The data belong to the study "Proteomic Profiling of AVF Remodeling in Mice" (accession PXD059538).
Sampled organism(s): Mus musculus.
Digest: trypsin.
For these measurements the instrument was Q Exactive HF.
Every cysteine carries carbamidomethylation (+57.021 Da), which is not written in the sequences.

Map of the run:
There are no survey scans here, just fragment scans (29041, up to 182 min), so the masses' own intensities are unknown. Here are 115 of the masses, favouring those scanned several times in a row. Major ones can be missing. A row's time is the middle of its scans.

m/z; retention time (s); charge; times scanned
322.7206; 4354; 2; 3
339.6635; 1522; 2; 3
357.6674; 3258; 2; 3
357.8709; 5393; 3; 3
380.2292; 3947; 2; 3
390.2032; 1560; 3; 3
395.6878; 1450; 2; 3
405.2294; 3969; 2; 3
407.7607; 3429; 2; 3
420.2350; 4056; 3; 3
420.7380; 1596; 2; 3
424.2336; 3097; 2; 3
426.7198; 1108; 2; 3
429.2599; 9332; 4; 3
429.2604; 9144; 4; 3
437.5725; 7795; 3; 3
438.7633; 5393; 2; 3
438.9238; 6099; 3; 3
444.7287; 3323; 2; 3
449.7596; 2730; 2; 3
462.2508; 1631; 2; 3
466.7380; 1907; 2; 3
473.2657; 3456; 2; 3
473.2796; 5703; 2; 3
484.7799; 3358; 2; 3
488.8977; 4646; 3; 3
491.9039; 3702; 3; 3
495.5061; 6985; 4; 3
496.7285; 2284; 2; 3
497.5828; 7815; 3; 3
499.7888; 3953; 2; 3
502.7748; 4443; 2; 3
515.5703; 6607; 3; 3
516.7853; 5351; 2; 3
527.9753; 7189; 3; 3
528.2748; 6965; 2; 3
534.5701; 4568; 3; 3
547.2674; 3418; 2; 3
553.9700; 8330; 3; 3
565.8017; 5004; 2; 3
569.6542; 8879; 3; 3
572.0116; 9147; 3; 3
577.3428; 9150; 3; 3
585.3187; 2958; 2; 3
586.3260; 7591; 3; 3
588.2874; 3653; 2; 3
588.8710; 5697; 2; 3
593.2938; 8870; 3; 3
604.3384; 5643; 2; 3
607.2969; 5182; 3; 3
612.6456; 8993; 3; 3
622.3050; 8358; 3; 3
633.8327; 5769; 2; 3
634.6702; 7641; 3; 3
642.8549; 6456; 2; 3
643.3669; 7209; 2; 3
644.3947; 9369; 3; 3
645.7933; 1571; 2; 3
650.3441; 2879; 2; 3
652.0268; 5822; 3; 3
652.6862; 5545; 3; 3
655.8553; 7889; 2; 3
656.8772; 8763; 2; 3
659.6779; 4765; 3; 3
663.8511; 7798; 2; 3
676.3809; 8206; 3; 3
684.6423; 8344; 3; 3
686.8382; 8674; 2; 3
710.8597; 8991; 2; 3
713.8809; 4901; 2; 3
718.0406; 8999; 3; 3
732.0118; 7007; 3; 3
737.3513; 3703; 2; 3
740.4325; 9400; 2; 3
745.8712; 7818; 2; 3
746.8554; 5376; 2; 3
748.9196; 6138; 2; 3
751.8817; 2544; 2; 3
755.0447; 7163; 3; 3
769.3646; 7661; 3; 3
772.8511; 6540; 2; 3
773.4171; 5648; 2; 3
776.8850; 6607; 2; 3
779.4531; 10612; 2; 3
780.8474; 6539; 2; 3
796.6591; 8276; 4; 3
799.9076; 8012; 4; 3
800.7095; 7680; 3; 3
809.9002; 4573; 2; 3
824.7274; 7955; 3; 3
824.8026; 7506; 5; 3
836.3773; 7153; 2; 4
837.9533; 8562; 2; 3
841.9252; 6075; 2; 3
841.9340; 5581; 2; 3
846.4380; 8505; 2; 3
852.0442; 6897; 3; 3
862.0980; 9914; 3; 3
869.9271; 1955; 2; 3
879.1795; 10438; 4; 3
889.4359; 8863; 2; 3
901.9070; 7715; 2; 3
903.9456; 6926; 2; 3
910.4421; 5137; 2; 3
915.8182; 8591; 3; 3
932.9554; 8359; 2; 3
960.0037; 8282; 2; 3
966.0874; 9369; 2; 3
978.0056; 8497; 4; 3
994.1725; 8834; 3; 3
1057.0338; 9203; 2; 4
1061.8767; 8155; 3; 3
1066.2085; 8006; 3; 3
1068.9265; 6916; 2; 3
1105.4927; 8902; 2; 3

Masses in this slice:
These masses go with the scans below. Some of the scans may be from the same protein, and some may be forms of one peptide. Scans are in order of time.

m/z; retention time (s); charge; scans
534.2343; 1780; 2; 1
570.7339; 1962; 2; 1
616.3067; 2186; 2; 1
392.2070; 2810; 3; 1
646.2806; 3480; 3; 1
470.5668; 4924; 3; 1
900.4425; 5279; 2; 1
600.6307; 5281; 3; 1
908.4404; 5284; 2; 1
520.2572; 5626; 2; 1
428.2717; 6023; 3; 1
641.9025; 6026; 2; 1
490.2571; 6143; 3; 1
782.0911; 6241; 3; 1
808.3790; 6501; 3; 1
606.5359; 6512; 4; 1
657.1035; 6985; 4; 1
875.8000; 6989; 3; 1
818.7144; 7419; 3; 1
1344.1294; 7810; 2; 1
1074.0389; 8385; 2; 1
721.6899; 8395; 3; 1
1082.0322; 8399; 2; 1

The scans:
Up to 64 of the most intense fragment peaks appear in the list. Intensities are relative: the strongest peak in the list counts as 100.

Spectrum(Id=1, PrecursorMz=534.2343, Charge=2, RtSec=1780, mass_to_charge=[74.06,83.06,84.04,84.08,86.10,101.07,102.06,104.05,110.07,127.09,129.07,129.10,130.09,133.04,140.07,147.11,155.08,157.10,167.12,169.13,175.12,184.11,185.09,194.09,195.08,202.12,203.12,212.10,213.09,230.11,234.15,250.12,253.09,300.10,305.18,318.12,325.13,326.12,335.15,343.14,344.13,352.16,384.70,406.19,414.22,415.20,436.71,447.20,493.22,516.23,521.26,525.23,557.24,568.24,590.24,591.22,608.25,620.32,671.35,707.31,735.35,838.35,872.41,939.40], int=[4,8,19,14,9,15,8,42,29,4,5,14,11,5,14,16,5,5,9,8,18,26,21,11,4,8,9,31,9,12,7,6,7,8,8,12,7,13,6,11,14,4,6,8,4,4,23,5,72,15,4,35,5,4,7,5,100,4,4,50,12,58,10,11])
Assigned peaks: 175.12 is y1, 335.15 is y2, 406.19 is y3, 493.22 is y4, 608.25 is y5, 707.31 is y6, 838.35 is y7, 939.40 is y8, 230.11 is b2, 318.12 is y2-NH3, 590.24 is y5-H2O, 591.22 is y5-NH3, 212.10 is b2-H2O, 213.09 is b2-NH3, 343.14 is b3-H2O, 344.13 is b3-NH3, 557.24 is b5-H2O, 101.07 is a1, 202.12 is a2, 525.23 is parent-H2O++, 74.06 is immonium T, 84.04 is immonium Q-NH3, 104.05 is immonium M, 133.04 is immonium C(cam)
Peptide call: QTMVDSACR
Conf.: 99%
Source protein: von Willebrand factor (Vwf, Q8CIZ8)

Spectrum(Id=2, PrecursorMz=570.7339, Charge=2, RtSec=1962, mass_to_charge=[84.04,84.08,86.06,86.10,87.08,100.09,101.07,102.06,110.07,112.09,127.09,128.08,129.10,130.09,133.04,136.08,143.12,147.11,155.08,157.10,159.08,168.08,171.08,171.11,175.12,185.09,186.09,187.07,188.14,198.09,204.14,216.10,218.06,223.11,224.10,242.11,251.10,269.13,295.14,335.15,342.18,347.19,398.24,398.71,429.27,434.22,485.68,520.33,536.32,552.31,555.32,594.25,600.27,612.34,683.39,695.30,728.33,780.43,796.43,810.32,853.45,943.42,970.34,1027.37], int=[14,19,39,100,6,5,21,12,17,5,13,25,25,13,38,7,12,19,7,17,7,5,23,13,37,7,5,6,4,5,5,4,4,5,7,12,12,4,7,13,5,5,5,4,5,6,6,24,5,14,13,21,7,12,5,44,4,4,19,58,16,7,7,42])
Assigned peaks: 175.12 is y1, 335.15 is y2, 434.22 is y3, 594.25 is y4, 695.30 is y5, 810.32 is y6, 970.34 is y7, 485.68 is y7++, 1027.37 is y8, 171.11 is b2, 143.12 is a2, 86.10 is immonium L/I, 112.09 is immonium R-NH3, 133.04 is immonium C(cam)
Peptide call: IGCN(deam)TCVCR
Conf.: 99%
Source protein: von Willebrand factor (Vwf, Q8CIZ8)

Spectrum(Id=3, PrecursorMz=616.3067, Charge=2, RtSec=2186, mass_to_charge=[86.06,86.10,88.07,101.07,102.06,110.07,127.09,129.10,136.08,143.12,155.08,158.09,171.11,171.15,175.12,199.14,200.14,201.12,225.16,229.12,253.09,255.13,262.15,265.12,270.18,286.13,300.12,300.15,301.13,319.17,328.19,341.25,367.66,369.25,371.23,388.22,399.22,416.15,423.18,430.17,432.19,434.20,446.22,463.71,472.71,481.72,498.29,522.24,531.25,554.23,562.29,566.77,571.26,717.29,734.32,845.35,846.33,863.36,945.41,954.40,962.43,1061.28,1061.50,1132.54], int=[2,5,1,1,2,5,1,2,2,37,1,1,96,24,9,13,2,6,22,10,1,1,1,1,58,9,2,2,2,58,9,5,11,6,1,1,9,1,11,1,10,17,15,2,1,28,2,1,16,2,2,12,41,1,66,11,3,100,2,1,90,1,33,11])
Assigned peaks: 175.12 is y1, 262.15 is y2, 319.17 is y3, 434.20 is y4, 571.26 is y5, 286.13 is y5++, 734.32 is y6, 367.66 is y6++, 863.36 is y7, 432.19 is y7++, 962.43 is y8, 481.72 is y8++, 1061.50 is y9, 531.25 is y9++, 1132.54 is y10, 566.77 is y10++, 171.11 is b2, 270.18 is b3, 369.25 is b4, 498.29 is b5, 158.09 is y1-NH3, 554.23 is y5-NH3, 845.35 is y7-H2O, 846.33 is y7-NH3, 423.18 is y7-H2O++, 945.41 is y8-NH3, 472.71 is y8-H2O++, 522.24 is y9-H2O++, 143.12 is a2, 341.25 is a4, 171.15 is internal-VV-CO, 199.14 is internal-VV, 201.12 is internal-VE-CO, 229.12 is internal-VE, 253.09 is internal-HD, 301.13 is internal-YH, 328.19 is internal-VVE, 399.22 is internal-AVVE, 430.17 is internal-EYH, 102.06 is immonium E, 110.07 is immonium H, 136.08 is immonium Y
Peptide call: VAVVEYHDGSR
Conf.: 99%
Source protein: von Willebrand factor (Vwf, Q8CIZ8)

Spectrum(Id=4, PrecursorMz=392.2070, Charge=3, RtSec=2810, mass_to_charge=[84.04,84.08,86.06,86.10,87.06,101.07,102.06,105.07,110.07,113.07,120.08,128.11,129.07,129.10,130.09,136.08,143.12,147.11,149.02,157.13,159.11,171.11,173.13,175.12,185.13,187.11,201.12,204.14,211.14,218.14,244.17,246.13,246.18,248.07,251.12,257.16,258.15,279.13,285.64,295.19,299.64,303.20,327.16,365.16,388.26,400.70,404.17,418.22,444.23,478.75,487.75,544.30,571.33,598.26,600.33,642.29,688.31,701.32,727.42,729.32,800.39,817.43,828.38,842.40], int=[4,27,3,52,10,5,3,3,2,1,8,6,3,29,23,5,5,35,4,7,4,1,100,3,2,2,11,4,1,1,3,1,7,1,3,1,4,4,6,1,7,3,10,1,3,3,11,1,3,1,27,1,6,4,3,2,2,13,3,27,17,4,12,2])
Assigned peaks: 147.11 is y1, 246.18 is y2, 571.33 is y5, 727.42 is y6, 444.23 is y7++, 487.75 is y8++, 544.30 is y9++, 201.12 is b2, 129.10 is y1-H2O, 130.09 is y1-NH3, 478.75 is y8-H2O++, 173.13 is a2, 248.07 is internal-SC, 404.17 is internal-SCR, 84.08 is immonium K-NH3, 86.10 is immonium L/I
Peptide call: SLSCRPPMVK
Conf.: 99%
Source protein: von Willebrand factor (Vwf, Q8CIZ8)

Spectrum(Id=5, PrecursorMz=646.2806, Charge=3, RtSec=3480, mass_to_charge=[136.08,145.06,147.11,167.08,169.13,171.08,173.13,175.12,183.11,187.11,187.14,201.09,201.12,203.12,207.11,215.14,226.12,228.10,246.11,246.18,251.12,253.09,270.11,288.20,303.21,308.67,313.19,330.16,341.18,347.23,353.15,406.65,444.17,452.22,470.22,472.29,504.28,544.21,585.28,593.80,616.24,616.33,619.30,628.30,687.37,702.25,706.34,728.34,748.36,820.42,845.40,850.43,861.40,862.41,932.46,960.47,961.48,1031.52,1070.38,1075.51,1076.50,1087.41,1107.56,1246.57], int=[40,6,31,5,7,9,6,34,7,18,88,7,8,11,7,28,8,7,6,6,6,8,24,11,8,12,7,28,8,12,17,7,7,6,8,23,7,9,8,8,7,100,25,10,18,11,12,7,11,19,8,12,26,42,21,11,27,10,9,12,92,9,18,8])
Assigned peaks: 147.11 is y1, 246.18 is y2, 347.23 is y3, 616.33 is y6, 308.67 is y6++, 687.37 is y7, 850.43 is y8, 702.25 is b5, 444.17 is b7++, 1087.41 is b9, 544.21 is b9++, 961.48 is y9-H2O, 406.65 is b6-H2O++, 1070.38 is b9-NH3, 226.12 is internal-APG, 270.11 is internal-PGD, 470.22 is internal-PGDTV, 136.08 is immonium Y
Peptide call: CPCFHQGAEYAPGDTVK
Conf.: 99%
Source protein: von Willebrand factor (Vwf, Q8CIZ8)

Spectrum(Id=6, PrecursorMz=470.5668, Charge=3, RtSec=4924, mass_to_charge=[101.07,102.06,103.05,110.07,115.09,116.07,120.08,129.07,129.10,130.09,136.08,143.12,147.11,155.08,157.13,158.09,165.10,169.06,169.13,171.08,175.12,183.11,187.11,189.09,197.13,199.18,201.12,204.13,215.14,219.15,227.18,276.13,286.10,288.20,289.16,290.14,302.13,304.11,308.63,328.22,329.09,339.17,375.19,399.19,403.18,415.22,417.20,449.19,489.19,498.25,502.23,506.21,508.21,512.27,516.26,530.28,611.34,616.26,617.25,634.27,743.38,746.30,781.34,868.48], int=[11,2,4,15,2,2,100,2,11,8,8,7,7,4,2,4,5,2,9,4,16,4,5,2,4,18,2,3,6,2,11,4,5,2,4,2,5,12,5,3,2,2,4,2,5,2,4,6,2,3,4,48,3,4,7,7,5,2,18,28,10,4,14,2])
Assigned peaks: 175.12 is y1, 289.16 is y2, 449.19 is y3, 506.21 is y4, 634.27 is y5, 781.34 is y6, 227.18 is b2, 328.22 is b3, 530.28 is b5, 158.09 is y1-NH3, 489.19 is y4-NH3, 617.25 is y5-NH3, 512.27 is b5-H2O, 611.34 is b6-H2O, 199.18 is a2, 171.08 is internal-TS-H2O, 189.09 is internal-TS, 197.13 is internal-LT-H2O, 215.14 is internal-LT, 276.13 is internal-FQ, 286.10 is internal-TSD-H2O, 302.13 is internal-SDV, 304.11 is internal-TSD, 403.18 is internal-TSDV, 417.20 is internal-LTSD, 101.07 is immonium Q, 120.08 is immonium F
Peptide call: ILTSDVFQGCNR
Conf.: 99%
Source protein: von Willebrand factor (Vwf, Q8CIZ8)

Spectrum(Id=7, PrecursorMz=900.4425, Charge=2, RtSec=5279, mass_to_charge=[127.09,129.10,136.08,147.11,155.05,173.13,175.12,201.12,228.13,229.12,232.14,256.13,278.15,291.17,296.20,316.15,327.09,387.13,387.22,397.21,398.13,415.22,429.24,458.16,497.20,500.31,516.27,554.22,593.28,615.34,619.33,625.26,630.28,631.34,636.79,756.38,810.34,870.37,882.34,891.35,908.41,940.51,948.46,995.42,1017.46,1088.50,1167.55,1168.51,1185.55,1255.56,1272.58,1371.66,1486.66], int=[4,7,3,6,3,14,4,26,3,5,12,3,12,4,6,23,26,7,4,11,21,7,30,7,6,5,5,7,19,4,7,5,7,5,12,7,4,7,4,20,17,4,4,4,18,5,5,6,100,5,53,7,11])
Assigned peaks: 147.11 is y1, 278.15 is y2, 619.33 is y5, 756.38 is y6, 1017.46 is y8, 1088.50 is y9, 1185.55 is y10, 593.28 is y10++, 1272.58 is y11, 636.79 is y11++, 1371.66 is y12, 1486.66 is y13, 201.12 is b2, 429.24 is b4, 129.10 is y1-H2O, 1167.55 is y10-H2O, 1255.56 is y11-NH3, 296.20 is b3-H2O, 173.13 is a2, 228.13 is internal-NI, 229.12 is internal-LD, 256.13 is internal-SPA, 316.15 is internal-SLD, 415.22 is internal-SLDV
Peptide call: LSLDVSPATCHNNIMK
Conf.: 99%
Source protein: von Willebrand factor (Vwf, Q8CIZ8)

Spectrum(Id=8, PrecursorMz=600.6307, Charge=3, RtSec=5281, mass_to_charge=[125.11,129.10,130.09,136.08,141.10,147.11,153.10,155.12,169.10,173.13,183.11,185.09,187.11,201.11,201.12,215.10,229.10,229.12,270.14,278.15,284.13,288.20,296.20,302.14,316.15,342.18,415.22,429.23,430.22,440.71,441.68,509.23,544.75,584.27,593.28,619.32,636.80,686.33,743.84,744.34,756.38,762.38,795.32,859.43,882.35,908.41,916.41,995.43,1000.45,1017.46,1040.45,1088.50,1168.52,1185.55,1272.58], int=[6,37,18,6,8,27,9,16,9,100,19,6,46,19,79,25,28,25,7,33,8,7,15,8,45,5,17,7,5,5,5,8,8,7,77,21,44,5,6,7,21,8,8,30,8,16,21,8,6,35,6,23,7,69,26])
Same neutral mass as scan 7, at another charge and at about the same time. Recurring here: that scan's y5, y6, y8, y9, y10, y10++, y11 and y11++.
Assigned peaks: 147.11 is y1, 278.15 is y2, 619.32 is y5, 756.38 is y6, 916.41 is y7, 1017.46 is y8, 509.23 is y8++, 1088.50 is y9, 544.75 is y9++, 1185.55 is y10, 593.28 is y10++, 1272.58 is y11, 636.80 is y11++, 686.33 is y12++, 743.84 is y13++, 201.12 is b2, 429.23 is b4, 129.10 is y1-H2O, 130.09 is y1-NH3, 1168.52 is y10-NH3, 183.11 is b2-H2O, 296.20 is b3-H2O, 173.13 is a2, 141.10 is internal-PA-CO, 169.10 is internal-PA, 185.09 is internal-SP, 187.11 is internal-VS, 215.10 is internal-DV, 229.12 is internal-LD, 270.14 is internal-PAT, 284.13 is internal-DVS-H2O, 302.14 is internal-DVS, 316.15 is internal-SLD, 342.18 is internal-NNI, 415.22 is internal-SLDV
Peptide call: LSLDVSPATCHNNIMK
Conf.: 99%
Source protein: von Willebrand factor (Vwf, Q8CIZ8)

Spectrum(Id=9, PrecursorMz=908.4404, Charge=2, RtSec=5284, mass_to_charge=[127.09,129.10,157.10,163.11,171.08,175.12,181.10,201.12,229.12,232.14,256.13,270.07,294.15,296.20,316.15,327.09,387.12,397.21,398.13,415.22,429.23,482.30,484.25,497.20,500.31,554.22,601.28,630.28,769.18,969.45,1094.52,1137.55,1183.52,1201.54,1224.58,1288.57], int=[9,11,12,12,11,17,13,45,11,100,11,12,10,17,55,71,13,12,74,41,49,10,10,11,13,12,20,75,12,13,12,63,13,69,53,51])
Compared with scan 7, the neutral mass is about 16.00 Da heavier. The peaks in common include that scan's b2 and b4. Moved by the same mass, divided by the ion's charge: that scan's y2 to 294.15, y10 to 1201.54, y10++ to 601.28, y11 to 1288.57.
Assigned peaks: 294.15 is y2, 1201.54 is y10, 601.28 is y10++, 1288.57 is y11, 201.12 is b2, 429.23 is b4, 129.10 is y1-H2O, 969.45 is y8-CH4SO, 1137.55 is y10-CH4SO, 1183.52 is y10-H2O, 1224.58 is y11-CH4SO, 296.20 is b3-H2O, 256.13 is internal-SPA, 316.15 is internal-SLD, 415.22 is internal-SLDV
Peptide call: LSLDVSPATCHNNIM(ox)K
Conf.: 90%
Source protein: von Willebrand factor (Vwf, Q8CIZ8)

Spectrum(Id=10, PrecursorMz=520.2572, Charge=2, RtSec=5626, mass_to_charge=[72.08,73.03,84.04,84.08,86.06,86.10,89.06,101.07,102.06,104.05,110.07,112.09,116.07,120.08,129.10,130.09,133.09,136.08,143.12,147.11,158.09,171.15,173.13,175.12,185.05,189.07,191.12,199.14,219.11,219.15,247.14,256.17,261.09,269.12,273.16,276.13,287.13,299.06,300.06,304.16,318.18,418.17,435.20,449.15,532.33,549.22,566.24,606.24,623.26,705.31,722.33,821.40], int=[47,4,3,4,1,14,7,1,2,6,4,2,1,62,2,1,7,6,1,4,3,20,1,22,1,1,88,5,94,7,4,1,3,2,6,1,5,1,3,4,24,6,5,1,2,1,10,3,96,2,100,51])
Assigned peaks: 175.12 is y1, 304.16 is y2, 435.20 is y3, 566.24 is y4, 623.26 is y5, 722.33 is y6, 821.40 is y7, 219.11 is b2, 318.18 is b3, 158.09 is y1-NH3, 287.13 is y2-NH3, 418.17 is y3-NH3, 549.22 is y4-NH3, 606.24 is y5-NH3, 705.31 is y6-NH3, 191.12 is a2, 171.15 is internal-VV-CO, 189.07 is internal-GM, 199.14 is internal-VV, 219.15 is internal-FV-CO, 247.14 is internal-FV, 256.17 is internal-VVG, 261.09 is internal-ME, 449.15 is internal-GMME, 72.08 is immonium V, 84.04 is immonium E-H2O, 102.06 is immonium E, 104.05 is immonium M, 112.09 is immonium R-NH3, 120.08 is immonium F
Peptide call: AFVVGMMER
Conf.: 99%
Source protein: von Willebrand factor (Vwf, Q8CIZ8)

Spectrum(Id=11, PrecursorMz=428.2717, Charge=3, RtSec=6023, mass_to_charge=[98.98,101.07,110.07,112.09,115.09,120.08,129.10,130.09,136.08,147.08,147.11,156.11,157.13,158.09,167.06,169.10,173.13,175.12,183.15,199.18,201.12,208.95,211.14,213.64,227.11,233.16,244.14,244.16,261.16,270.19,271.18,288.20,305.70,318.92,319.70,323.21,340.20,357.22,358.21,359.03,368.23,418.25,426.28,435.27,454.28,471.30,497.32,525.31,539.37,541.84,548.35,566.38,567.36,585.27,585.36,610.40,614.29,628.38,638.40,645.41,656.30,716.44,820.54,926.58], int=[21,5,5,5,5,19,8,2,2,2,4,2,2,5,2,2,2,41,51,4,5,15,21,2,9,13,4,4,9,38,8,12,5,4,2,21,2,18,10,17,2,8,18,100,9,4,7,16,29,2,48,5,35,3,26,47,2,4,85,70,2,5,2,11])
Assigned peaks: 175.12 is y1, 288.20 is y2, 435.27 is y3, 548.35 is y4, 645.41 is y5, 323.21 is y5++, 716.44 is y6, 926.58 is y8, 541.84 is y9++, 585.36 is y10++, 201.12 is b2, 357.22 is b3, 454.28 is b4, 567.36 is b5, 638.40 is b6, 319.70 is b6++, 368.23 is b7++, 158.09 is y1-NH3, 271.18 is y2-NH3, 418.25 is y3-NH3, 628.38 is y5-NH3, 340.20 is b3-NH3, 173.13 is a2, 426.28 is a4, 539.37 is a5, 610.40 is a6, 169.10 is internal-AP, 183.15 is internal-PI-CO, 211.14 is internal-PI, 233.16 is internal-IF-CO, 244.14 is internal-SR, 261.16 is internal-IF, 358.21 is internal-PIF, 471.30 is internal-PIFI, 112.09 is immonium R-NH3, 120.08 is immonium F
Peptide call: ISRPIAPIFIR
Conf.: 99%
Source protein: von Willebrand factor (Vwf, Q8CIZ8)

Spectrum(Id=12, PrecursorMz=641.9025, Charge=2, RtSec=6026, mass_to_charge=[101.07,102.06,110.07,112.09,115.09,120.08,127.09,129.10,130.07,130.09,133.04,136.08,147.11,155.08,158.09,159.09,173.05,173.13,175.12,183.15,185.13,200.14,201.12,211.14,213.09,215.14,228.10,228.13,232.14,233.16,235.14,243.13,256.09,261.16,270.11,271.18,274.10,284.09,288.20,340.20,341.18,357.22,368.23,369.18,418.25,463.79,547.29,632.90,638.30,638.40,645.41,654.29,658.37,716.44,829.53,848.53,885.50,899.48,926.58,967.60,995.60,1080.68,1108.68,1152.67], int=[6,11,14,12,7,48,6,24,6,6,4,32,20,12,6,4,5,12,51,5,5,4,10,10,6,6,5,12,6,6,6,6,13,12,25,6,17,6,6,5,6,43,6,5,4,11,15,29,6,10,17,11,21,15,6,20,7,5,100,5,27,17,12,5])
Same neutral mass as scan 11, at another charge and at about the same time. Shared peaks include that scan's b3, b6, b7++, y1, y2, y5, y6 and y8.
Assigned peaks: 175.12 is y1, 288.20 is y2, 645.41 is y5, 716.44 is y6, 829.53 is y7, 926.58 is y8, 463.79 is y8++, 201.12 is b2, 357.22 is b3, 638.40 is b6, 368.23 is b7++, 848.53 is b8, 995.60 is b9, 1108.68 is b10, 158.09 is y1-NH3, 271.18 is y2-NH3, 418.25 is y3-NH3, 340.20 is b3-NH3, 173.13 is a2, 1080.68 is a10, 632.90 is parent-H2O++, 183.15 is internal-PI-CO, 185.13 is internal-IA, 211.14 is internal-PI, 233.16 is internal-IF-CO, 261.16 is internal-IF, 112.09 is immonium R-NH3, 120.08 is immonium F
Peptide call: ISRPIAPIFIR
Conf.: 99%
Source protein: von Willebrand factor (Vwf, Q8CIZ8)

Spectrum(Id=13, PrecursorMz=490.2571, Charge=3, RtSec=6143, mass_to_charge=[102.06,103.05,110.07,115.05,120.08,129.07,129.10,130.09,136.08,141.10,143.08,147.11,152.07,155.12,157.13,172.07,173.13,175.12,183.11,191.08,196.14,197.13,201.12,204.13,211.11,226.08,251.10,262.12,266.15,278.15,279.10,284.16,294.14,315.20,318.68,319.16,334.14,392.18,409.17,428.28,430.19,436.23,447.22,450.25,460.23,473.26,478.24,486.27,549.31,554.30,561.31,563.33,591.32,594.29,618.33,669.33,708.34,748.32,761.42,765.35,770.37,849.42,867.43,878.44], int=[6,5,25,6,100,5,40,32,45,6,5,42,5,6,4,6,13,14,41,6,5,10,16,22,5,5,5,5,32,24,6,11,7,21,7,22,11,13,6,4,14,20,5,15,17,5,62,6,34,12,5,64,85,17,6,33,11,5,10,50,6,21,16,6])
Assigned peaks: 147.11 is y1, 204.13 is y2, 319.16 is y3, 447.22 is y4, 594.29 is y5, 708.34 is y6, 765.35 is y7, 878.44 is y8, 478.24 is b4, 591.32 is b5, 761.42 is b7, 129.10 is y1-H2O, 130.09 is y1-NH3, 430.19 is y4-NH3, 748.32 is y7-NH3, 460.23 is b4-H2O, 450.25 is a4, 563.33 is a5, 172.07 is internal-GN, 173.13 is internal-SI-CO, 183.11 is internal-SI-H2O, 201.12 is internal-SI, 262.12 is internal-NF, 120.08 is immonium F
Peptide call: RSFSILGNFQDGK
Conf.: 99%
Source protein: von Willebrand factor (Vwf, Q8CIZ8)

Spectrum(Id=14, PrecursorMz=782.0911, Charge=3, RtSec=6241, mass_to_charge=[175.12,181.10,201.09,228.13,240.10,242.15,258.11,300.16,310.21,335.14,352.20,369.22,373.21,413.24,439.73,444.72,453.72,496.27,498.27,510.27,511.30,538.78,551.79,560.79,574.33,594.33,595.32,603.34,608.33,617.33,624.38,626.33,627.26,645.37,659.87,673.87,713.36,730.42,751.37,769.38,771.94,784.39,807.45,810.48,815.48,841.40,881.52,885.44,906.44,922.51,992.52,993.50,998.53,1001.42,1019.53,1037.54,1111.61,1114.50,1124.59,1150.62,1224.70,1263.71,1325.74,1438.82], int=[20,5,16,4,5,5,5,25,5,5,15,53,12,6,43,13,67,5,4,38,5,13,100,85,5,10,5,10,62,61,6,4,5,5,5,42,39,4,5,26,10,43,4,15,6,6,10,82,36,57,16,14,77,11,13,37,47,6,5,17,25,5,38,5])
Assigned peaks: 175.12 is y1, 369.22 is y3, 498.27 is y4, 626.33 is y5, 713.36 is y6, 784.39 is y7, 885.44 is y8, 998.53 is y9, 1111.61 is y10, 1224.70 is y11, 1325.74 is y12, 1438.82 is y13, 769.38 is b7, 906.44 is b8, 453.72 is b8++, 1019.53 is b9, 510.27 is b9++, 560.79 is b10++, 617.33 is b11++, 673.87 is b12++, 730.42 is b13++, 352.20 is y3-NH3, 751.37 is b7-H2O, 444.72 is b8-H2O++, 551.79 is b10-H2O++, 608.33 is b11-H2O++, 771.94 is b14-H2O++, 807.45 is b15-H2O++, 201.09 is internal-EA, 240.10 is internal-QE-H2O, 258.11 is internal-QE, 373.21 is internal-LTAS
Peptide call: IDRPEASHITLLLTASQEPPR
Conf.: 99%
Source protein: von Willebrand factor (Vwf, Q8CIZ8)

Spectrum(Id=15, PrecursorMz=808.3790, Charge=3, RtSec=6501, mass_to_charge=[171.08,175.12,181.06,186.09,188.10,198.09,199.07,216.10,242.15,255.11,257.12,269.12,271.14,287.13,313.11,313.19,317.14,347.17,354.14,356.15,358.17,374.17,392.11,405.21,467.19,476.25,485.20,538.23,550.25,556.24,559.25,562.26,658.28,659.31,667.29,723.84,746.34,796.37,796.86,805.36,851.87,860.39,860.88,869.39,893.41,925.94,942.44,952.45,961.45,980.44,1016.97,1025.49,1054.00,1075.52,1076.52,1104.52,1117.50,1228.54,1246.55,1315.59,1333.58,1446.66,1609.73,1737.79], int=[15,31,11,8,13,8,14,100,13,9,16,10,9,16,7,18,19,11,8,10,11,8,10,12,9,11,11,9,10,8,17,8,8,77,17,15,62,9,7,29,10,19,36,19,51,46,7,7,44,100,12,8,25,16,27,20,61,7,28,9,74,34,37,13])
Assigned peaks: 175.12 is y1, 347.17 is y3, 562.26 is y5, 659.31 is y6, 746.34 is y7, 893.41 is y8, 980.44 is y9, 1117.50 is y10, 559.25 is y10++, 1246.55 is y11, 1333.58 is y12, 667.29 is y12++, 1446.66 is y13, 723.84 is y13++, 1609.73 is y14, 805.36 is y14++, 1737.79 is y15, 869.39 is y15++, 925.94 is y16++, 961.45 is y17++, 1025.49 is y18++, 1054.00 is y19++, 1104.52 is y20++, 216.10 is b2, 317.14 is b3, 374.17 is b4, 550.25 is y10-H2O++, 1228.54 is y11-H2O, 658.28 is y12-H2O++, 796.86 is y14-NH3++, 860.39 is y15-H2O++, 860.88 is y15-NH3++, 952.45 is y17-H2O++, 1016.97 is y18-NH3++, 198.09 is b2-H2O, 199.07 is b2-NH3, 356.15 is b4-H2O, 485.20 is b5-NH3, 556.24 is b6-NH3, 188.10 is a2, 186.09 is internal-GQ, 242.15 is internal-LQ, 257.12 is internal-GQA, 269.12 is internal-TGQ-H2O, 287.13 is internal-TGQ, 313.19 is internal-QAL, 354.14 is internal-SEH, 358.17 is internal-TGQA, 405.21 is internal-LQY, 476.25 is internal-ALQY
Peptide call: TNTGQALQYLSEHSFSPSQGDR
Conf.: 99%
Source protein: von Willebrand factor (Vwf, Q8CIZ8)

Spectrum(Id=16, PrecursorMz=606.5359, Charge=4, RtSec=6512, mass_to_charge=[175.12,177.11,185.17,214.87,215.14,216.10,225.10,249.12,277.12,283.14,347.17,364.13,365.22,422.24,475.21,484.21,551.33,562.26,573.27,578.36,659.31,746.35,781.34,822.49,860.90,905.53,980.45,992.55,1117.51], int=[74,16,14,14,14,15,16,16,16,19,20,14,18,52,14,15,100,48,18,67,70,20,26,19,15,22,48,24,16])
The same neutral mass as scan 15, in a different charge state and at about the same time. Shared peaks include scan 15's b2, y1, y3, y5, y6, y7, y9 and y10.
Assigned peaks: 175.12 is y1, 347.17 is y3, 562.26 is y5, 659.31 is y6, 746.35 is y7, 980.45 is y9, 1117.51 is y10, 216.10 is b2, 573.27 is b6, 484.21 is b5-H2O, 225.10 is internal-HS
Peptide call: TNTGQALQYLSEHSFSPSQGDR
Conf.: 90%
Source protein: von Willebrand factor (Vwf, Q8CIZ8)

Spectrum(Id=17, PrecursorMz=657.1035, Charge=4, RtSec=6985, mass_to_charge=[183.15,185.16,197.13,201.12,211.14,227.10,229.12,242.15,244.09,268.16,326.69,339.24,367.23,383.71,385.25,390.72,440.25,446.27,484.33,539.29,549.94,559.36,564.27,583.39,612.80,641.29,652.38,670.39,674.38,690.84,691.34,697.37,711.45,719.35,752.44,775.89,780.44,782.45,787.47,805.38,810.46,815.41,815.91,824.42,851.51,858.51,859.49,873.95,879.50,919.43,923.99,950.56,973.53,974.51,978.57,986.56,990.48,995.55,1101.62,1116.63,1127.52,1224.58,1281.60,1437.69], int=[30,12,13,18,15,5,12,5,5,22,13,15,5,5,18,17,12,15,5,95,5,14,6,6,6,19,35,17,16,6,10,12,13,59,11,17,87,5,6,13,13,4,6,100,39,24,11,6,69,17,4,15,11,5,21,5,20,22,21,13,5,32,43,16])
Assigned peaks: 805.38 is y6, 919.43 is y7, 990.48 is y8, 1127.52 is y9, 564.27 is y9++, 1224.58 is y10, 612.80 is y10++, 1281.60 is y11, 641.29 is y11++, 690.84 is y12++, 1437.69 is y13, 719.35 is y13++, 775.89 is y14++, 824.42 is y15++, 549.94 is y15+++, 873.95 is y16++, 539.29 is b5, 652.38 is b6, 326.69 is b6++, 780.44 is b7, 390.72 is b7++, 879.50 is b8, 440.25 is b8++, 978.57 is b9, 815.41 is y15-H2O++, 815.91 is y15-NH3++, 752.44 is a7, 851.51 is a8, 183.15 is internal-LP-CO, 197.13 is internal-VP, 201.12 is internal-DI-CO, 211.14 is internal-LP, 229.12 is internal-DI, 242.15 is internal-IQ, 268.16 is internal-LPG, 367.23 is internal-VPIG
Peptide call: RLPGDIQVVPIGVGPHANMQELER
Conf.: 99%
Source protein: von Willebrand factor (Vwf, Q8CIZ8)

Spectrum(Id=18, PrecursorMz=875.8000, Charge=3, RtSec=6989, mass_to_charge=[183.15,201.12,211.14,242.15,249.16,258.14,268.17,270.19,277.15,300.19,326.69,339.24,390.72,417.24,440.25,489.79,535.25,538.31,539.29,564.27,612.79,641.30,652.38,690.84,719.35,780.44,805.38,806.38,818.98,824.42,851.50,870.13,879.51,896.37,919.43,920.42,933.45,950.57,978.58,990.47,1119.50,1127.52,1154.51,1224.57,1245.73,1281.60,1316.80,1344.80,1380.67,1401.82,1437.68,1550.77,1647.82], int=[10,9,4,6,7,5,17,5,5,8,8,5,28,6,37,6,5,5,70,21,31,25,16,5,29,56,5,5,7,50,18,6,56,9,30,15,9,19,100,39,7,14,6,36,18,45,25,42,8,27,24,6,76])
Same neutral mass as scan 17, at another charge and at about the same time. The peaks in common include that scan's y10, y10++, y11, y11++, y12++, y13, y13++ and y15++.
Assigned peaks: 417.24 is y3, 805.38 is y6, 919.43 is y7, 990.47 is y8, 1127.52 is y9, 564.27 is y9++, 1224.57 is y10, 612.79 is y10++, 1281.60 is y11, 641.30 is y11++, 1380.67 is y12, 690.84 is y12++, 1437.68 is y13, 719.35 is y13++, 1550.77 is y14, 1647.82 is y15, 824.42 is y15++, 270.19 is b2, 539.29 is b5, 652.38 is b6, 326.69 is b6++, 780.44 is b7, 390.72 is b7++, 879.51 is b8, 440.25 is b8++, 978.58 is b9, 489.79 is b9++, 538.31 is b10++, 1245.73 is b12, 1344.80 is b13, 1401.82 is b14, 851.50 is a8, 950.57 is a9, 1316.80 is a13, 870.13 is parent-NH3+++, 183.15 is internal-LP-CO, 211.14 is internal-LP, 242.15 is internal-IQ, 268.17 is internal-LPG
Peptide call: RLPGDIQVVPIGVGPHANMQELER
Conf.: 99%
Source protein: von Willebrand factor (Vwf, Q8CIZ8)

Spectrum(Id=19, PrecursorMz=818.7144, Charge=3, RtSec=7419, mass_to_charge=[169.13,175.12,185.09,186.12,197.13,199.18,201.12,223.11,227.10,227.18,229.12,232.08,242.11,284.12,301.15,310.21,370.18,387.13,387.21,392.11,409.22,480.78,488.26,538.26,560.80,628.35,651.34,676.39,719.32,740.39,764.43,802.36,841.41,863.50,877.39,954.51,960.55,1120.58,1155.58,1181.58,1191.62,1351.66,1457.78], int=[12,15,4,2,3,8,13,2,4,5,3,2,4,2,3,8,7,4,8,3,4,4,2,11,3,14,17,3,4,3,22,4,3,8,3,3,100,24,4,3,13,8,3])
Assigned peaks: 175.12 is y1, 409.22 is y3, 538.26 is y4, 651.34 is y5, 764.43 is y6, 863.50 is y7, 960.55 is y8, 480.78 is y8++, 1120.58 is y9, 560.80 is y9++, 1191.62 is y10, 1351.66 is y11, 227.18 is b2, 387.21 is b3, 719.32 is b6, 877.39 is b8, 802.36 is b7-H2O, 199.18 is a2, 169.13 is internal-PV-CO, 197.13 is internal-PV, 227.10 is internal-PE, 232.08 is internal-CA, 284.12 is internal-GPE, 310.21 is internal-PVL, 387.13 is internal-PEC, 392.11 is internal-CAC
Peptide call: ILCTCATGPECACPVLLEYAR
Conf.: 99%
Source protein: von Willebrand factor (Vwf, Q8CIZ8)

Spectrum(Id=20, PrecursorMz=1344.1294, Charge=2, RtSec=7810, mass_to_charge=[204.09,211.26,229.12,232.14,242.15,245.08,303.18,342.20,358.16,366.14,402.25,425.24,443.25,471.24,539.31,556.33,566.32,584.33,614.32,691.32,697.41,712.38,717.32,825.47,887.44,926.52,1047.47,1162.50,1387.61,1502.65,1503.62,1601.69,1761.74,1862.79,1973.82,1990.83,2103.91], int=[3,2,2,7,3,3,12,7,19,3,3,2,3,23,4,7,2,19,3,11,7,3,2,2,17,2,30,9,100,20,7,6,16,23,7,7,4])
Assigned peaks: 232.14 is y2, 303.18 is y3, 402.25 is y4, 691.32 is y6, 887.44 is y8, 1047.47 is y9, 1162.50 is y10, 1387.61 is y12, 1601.69 is y14, 1761.74 is y15, 1862.79 is y16, 1990.83 is y17, 2103.91 is y18, 342.20 is b3, 471.24 is b4, 584.33 is b5, 697.41 is b6, 825.47 is b7, 926.52 is b8, 1973.82 is y17-NH3, 566.32 is b5-H2O, 443.25 is a4, 556.33 is a5, 229.12 is internal-LD, 242.15 is internal-LQ, 245.08 is internal-DE, 358.16 is internal-LDE
Peptide call: ILDELLQTCVDPQDCPVCEVAGR
Conf.: 99%
Source protein: von Willebrand factor (Vwf, Q8CIZ8)

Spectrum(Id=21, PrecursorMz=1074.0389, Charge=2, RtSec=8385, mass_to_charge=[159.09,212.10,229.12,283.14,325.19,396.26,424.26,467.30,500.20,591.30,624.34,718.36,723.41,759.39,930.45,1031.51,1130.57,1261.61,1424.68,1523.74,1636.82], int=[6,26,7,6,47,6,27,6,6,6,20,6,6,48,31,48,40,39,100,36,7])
Assigned peaks: 591.30 is y5, 759.39 is y7, 930.45 is y9, 1031.51 is y10, 1130.57 is y11, 1261.61 is y12, 1424.68 is y13, 1523.74 is y14, 1636.82 is y15, 229.12 is b2, 624.34 is b6, 723.41 is b7, 212.10 is internal-PN, 283.14 is internal-APN, 325.19 is internal-PNL, 424.26 is internal-PNLV, 500.20 is internal-PASDE
Peptide call: VEAPNLVYMVTGNPASDEIK
Conf.: 99%
Source protein: von Willebrand factor (Vwf, Q8CIZ8)

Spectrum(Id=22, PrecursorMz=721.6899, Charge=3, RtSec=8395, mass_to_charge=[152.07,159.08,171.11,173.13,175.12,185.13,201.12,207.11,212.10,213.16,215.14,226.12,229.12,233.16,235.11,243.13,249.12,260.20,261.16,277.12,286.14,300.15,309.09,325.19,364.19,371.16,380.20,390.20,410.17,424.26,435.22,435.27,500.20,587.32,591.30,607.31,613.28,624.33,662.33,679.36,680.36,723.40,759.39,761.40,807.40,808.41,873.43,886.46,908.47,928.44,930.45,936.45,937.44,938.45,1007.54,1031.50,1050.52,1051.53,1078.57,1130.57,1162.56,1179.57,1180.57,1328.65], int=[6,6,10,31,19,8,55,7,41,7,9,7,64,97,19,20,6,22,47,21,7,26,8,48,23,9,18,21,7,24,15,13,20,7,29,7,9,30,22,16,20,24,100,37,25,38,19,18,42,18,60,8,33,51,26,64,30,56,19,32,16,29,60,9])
Against scan 21, this peptide measures about 15.98 Da heavier. Recurring here: that scan's b2, b6, b7, y5, y7, y9, y10 and y11.
Assigned peaks: 260.20 is y2, 591.30 is y5, 662.33 is y6, 759.39 is y7, 380.20 is y7++, 873.43 is y8, 930.45 is y9, 1031.50 is y10, 1130.57 is y11, 229.12 is b2, 300.15 is b3, 624.33 is b6, 723.40 is b7, 886.46 is b8, 607.31 is b6-NH3, 201.12 is a2, 325.19 is internal-PNL, 371.16 is internal-PASD, 410.17 is internal-VYM(ox), 424.26 is internal-PNLV, 500.20 is internal-PASDE, 587.32 is internal-PNLVY
Peptide call: VEAPNLVYM(ox)VTGNPASDEIK
Conf.: 99%
Source protein: von Willebrand factor (Vwf, Q8CIZ8)

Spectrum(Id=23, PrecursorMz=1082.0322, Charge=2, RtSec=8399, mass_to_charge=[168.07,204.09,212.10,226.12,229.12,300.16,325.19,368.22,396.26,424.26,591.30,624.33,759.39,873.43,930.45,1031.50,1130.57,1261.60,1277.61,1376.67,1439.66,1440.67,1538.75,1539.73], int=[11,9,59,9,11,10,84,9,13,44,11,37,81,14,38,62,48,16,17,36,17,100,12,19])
Same neutral mass as scan 22, in a different charge state and at about the same time. Recurring here: scan 22's b3, b6, y5, y7, y8, y9, y10 and y11.
Assigned peaks: 591.30 is y5, 759.39 is y7, 873.43 is y8, 930.45 is y9, 1031.50 is y10, 1130.57 is y11, 1277.61 is y12, 1440.67 is y13, 1539.73 is y14, 229.12 is b2, 300.16 is b3, 624.33 is b6, 1376.67 is y13-CH4SO, 212.10 is internal-PN, 325.19 is internal-PNL, 424.26 is internal-PNLV
Peptide call: VEAPNLVYM(ox)VTGNPASDEIK
Conf.: 99%
Source protein: von Willebrand factor (Vwf, Q8CIZ8)

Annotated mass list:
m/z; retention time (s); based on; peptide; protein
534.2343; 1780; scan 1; QTMVDSACR; Vwf
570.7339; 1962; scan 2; IGCN(deam)TCVCR; Vwf
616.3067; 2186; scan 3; VAVVEYHDGSR; Vwf
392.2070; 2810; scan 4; SLSCRPPMVK; Vwf
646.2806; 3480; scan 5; CPCFHQGAEYAPGDTVK; Vwf
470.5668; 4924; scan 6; ILTSDVFQGCNR; Vwf
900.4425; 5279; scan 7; LSLDVSPATCHNNIMK; Vwf
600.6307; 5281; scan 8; LSLDVSPATCHNNIMK; Vwf
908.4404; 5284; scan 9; LSLDVSPATCHNNIM(ox)K; Vwf
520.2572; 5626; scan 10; AFVVGMMER; Vwf
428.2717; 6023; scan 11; ISRPIAPIFIR; Vwf
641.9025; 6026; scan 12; ISRPIAPIFIR; Vwf
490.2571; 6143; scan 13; RSFSILGNFQDGK; Vwf
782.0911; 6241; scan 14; IDRPEASHITLLLTASQEPPR; Vwf
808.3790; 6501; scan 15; TNTGQALQYLSEHSFSPSQGDR; Vwf
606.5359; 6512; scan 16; TNTGQALQYLSEHSFSPSQGDR; Vwf
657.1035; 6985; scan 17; RLPGDIQVVPIGVGPHANMQELER; Vwf
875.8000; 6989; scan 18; RLPGDIQVVPIGVGPHANMQELER; Vwf
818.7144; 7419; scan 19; ILCTCATGPECACPVLLEYAR; Vwf
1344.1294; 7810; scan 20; ILDELLQTCVDPQDCPVCEVAGR; Vwf
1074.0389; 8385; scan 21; VEAPNLVYMVTGNPASDEIK; Vwf
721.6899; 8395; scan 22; VEAPNLVYM(ox)VTGNPASDEIK; Vwf
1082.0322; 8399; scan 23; VEAPNLVYM(ox)VTGNPASDEIK; Vwf

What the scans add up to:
- Scans 1, 2, 3, 4, 5, 6, 7, 8, 9, 10, 11, 12, 13, 14, 15, 16, 17, 18, 19, 20, 21, 22 and 23: 16 peptides of von Willebrand factor (Vwf, Q8CIZ8). These scans cover residues 68-80, 253-273, 764-773, 827-852, 1037-1073, 1182-1204, 1298-1306, 1316-1326, 1372-1392 and 1576-1652 of its 2813 residues.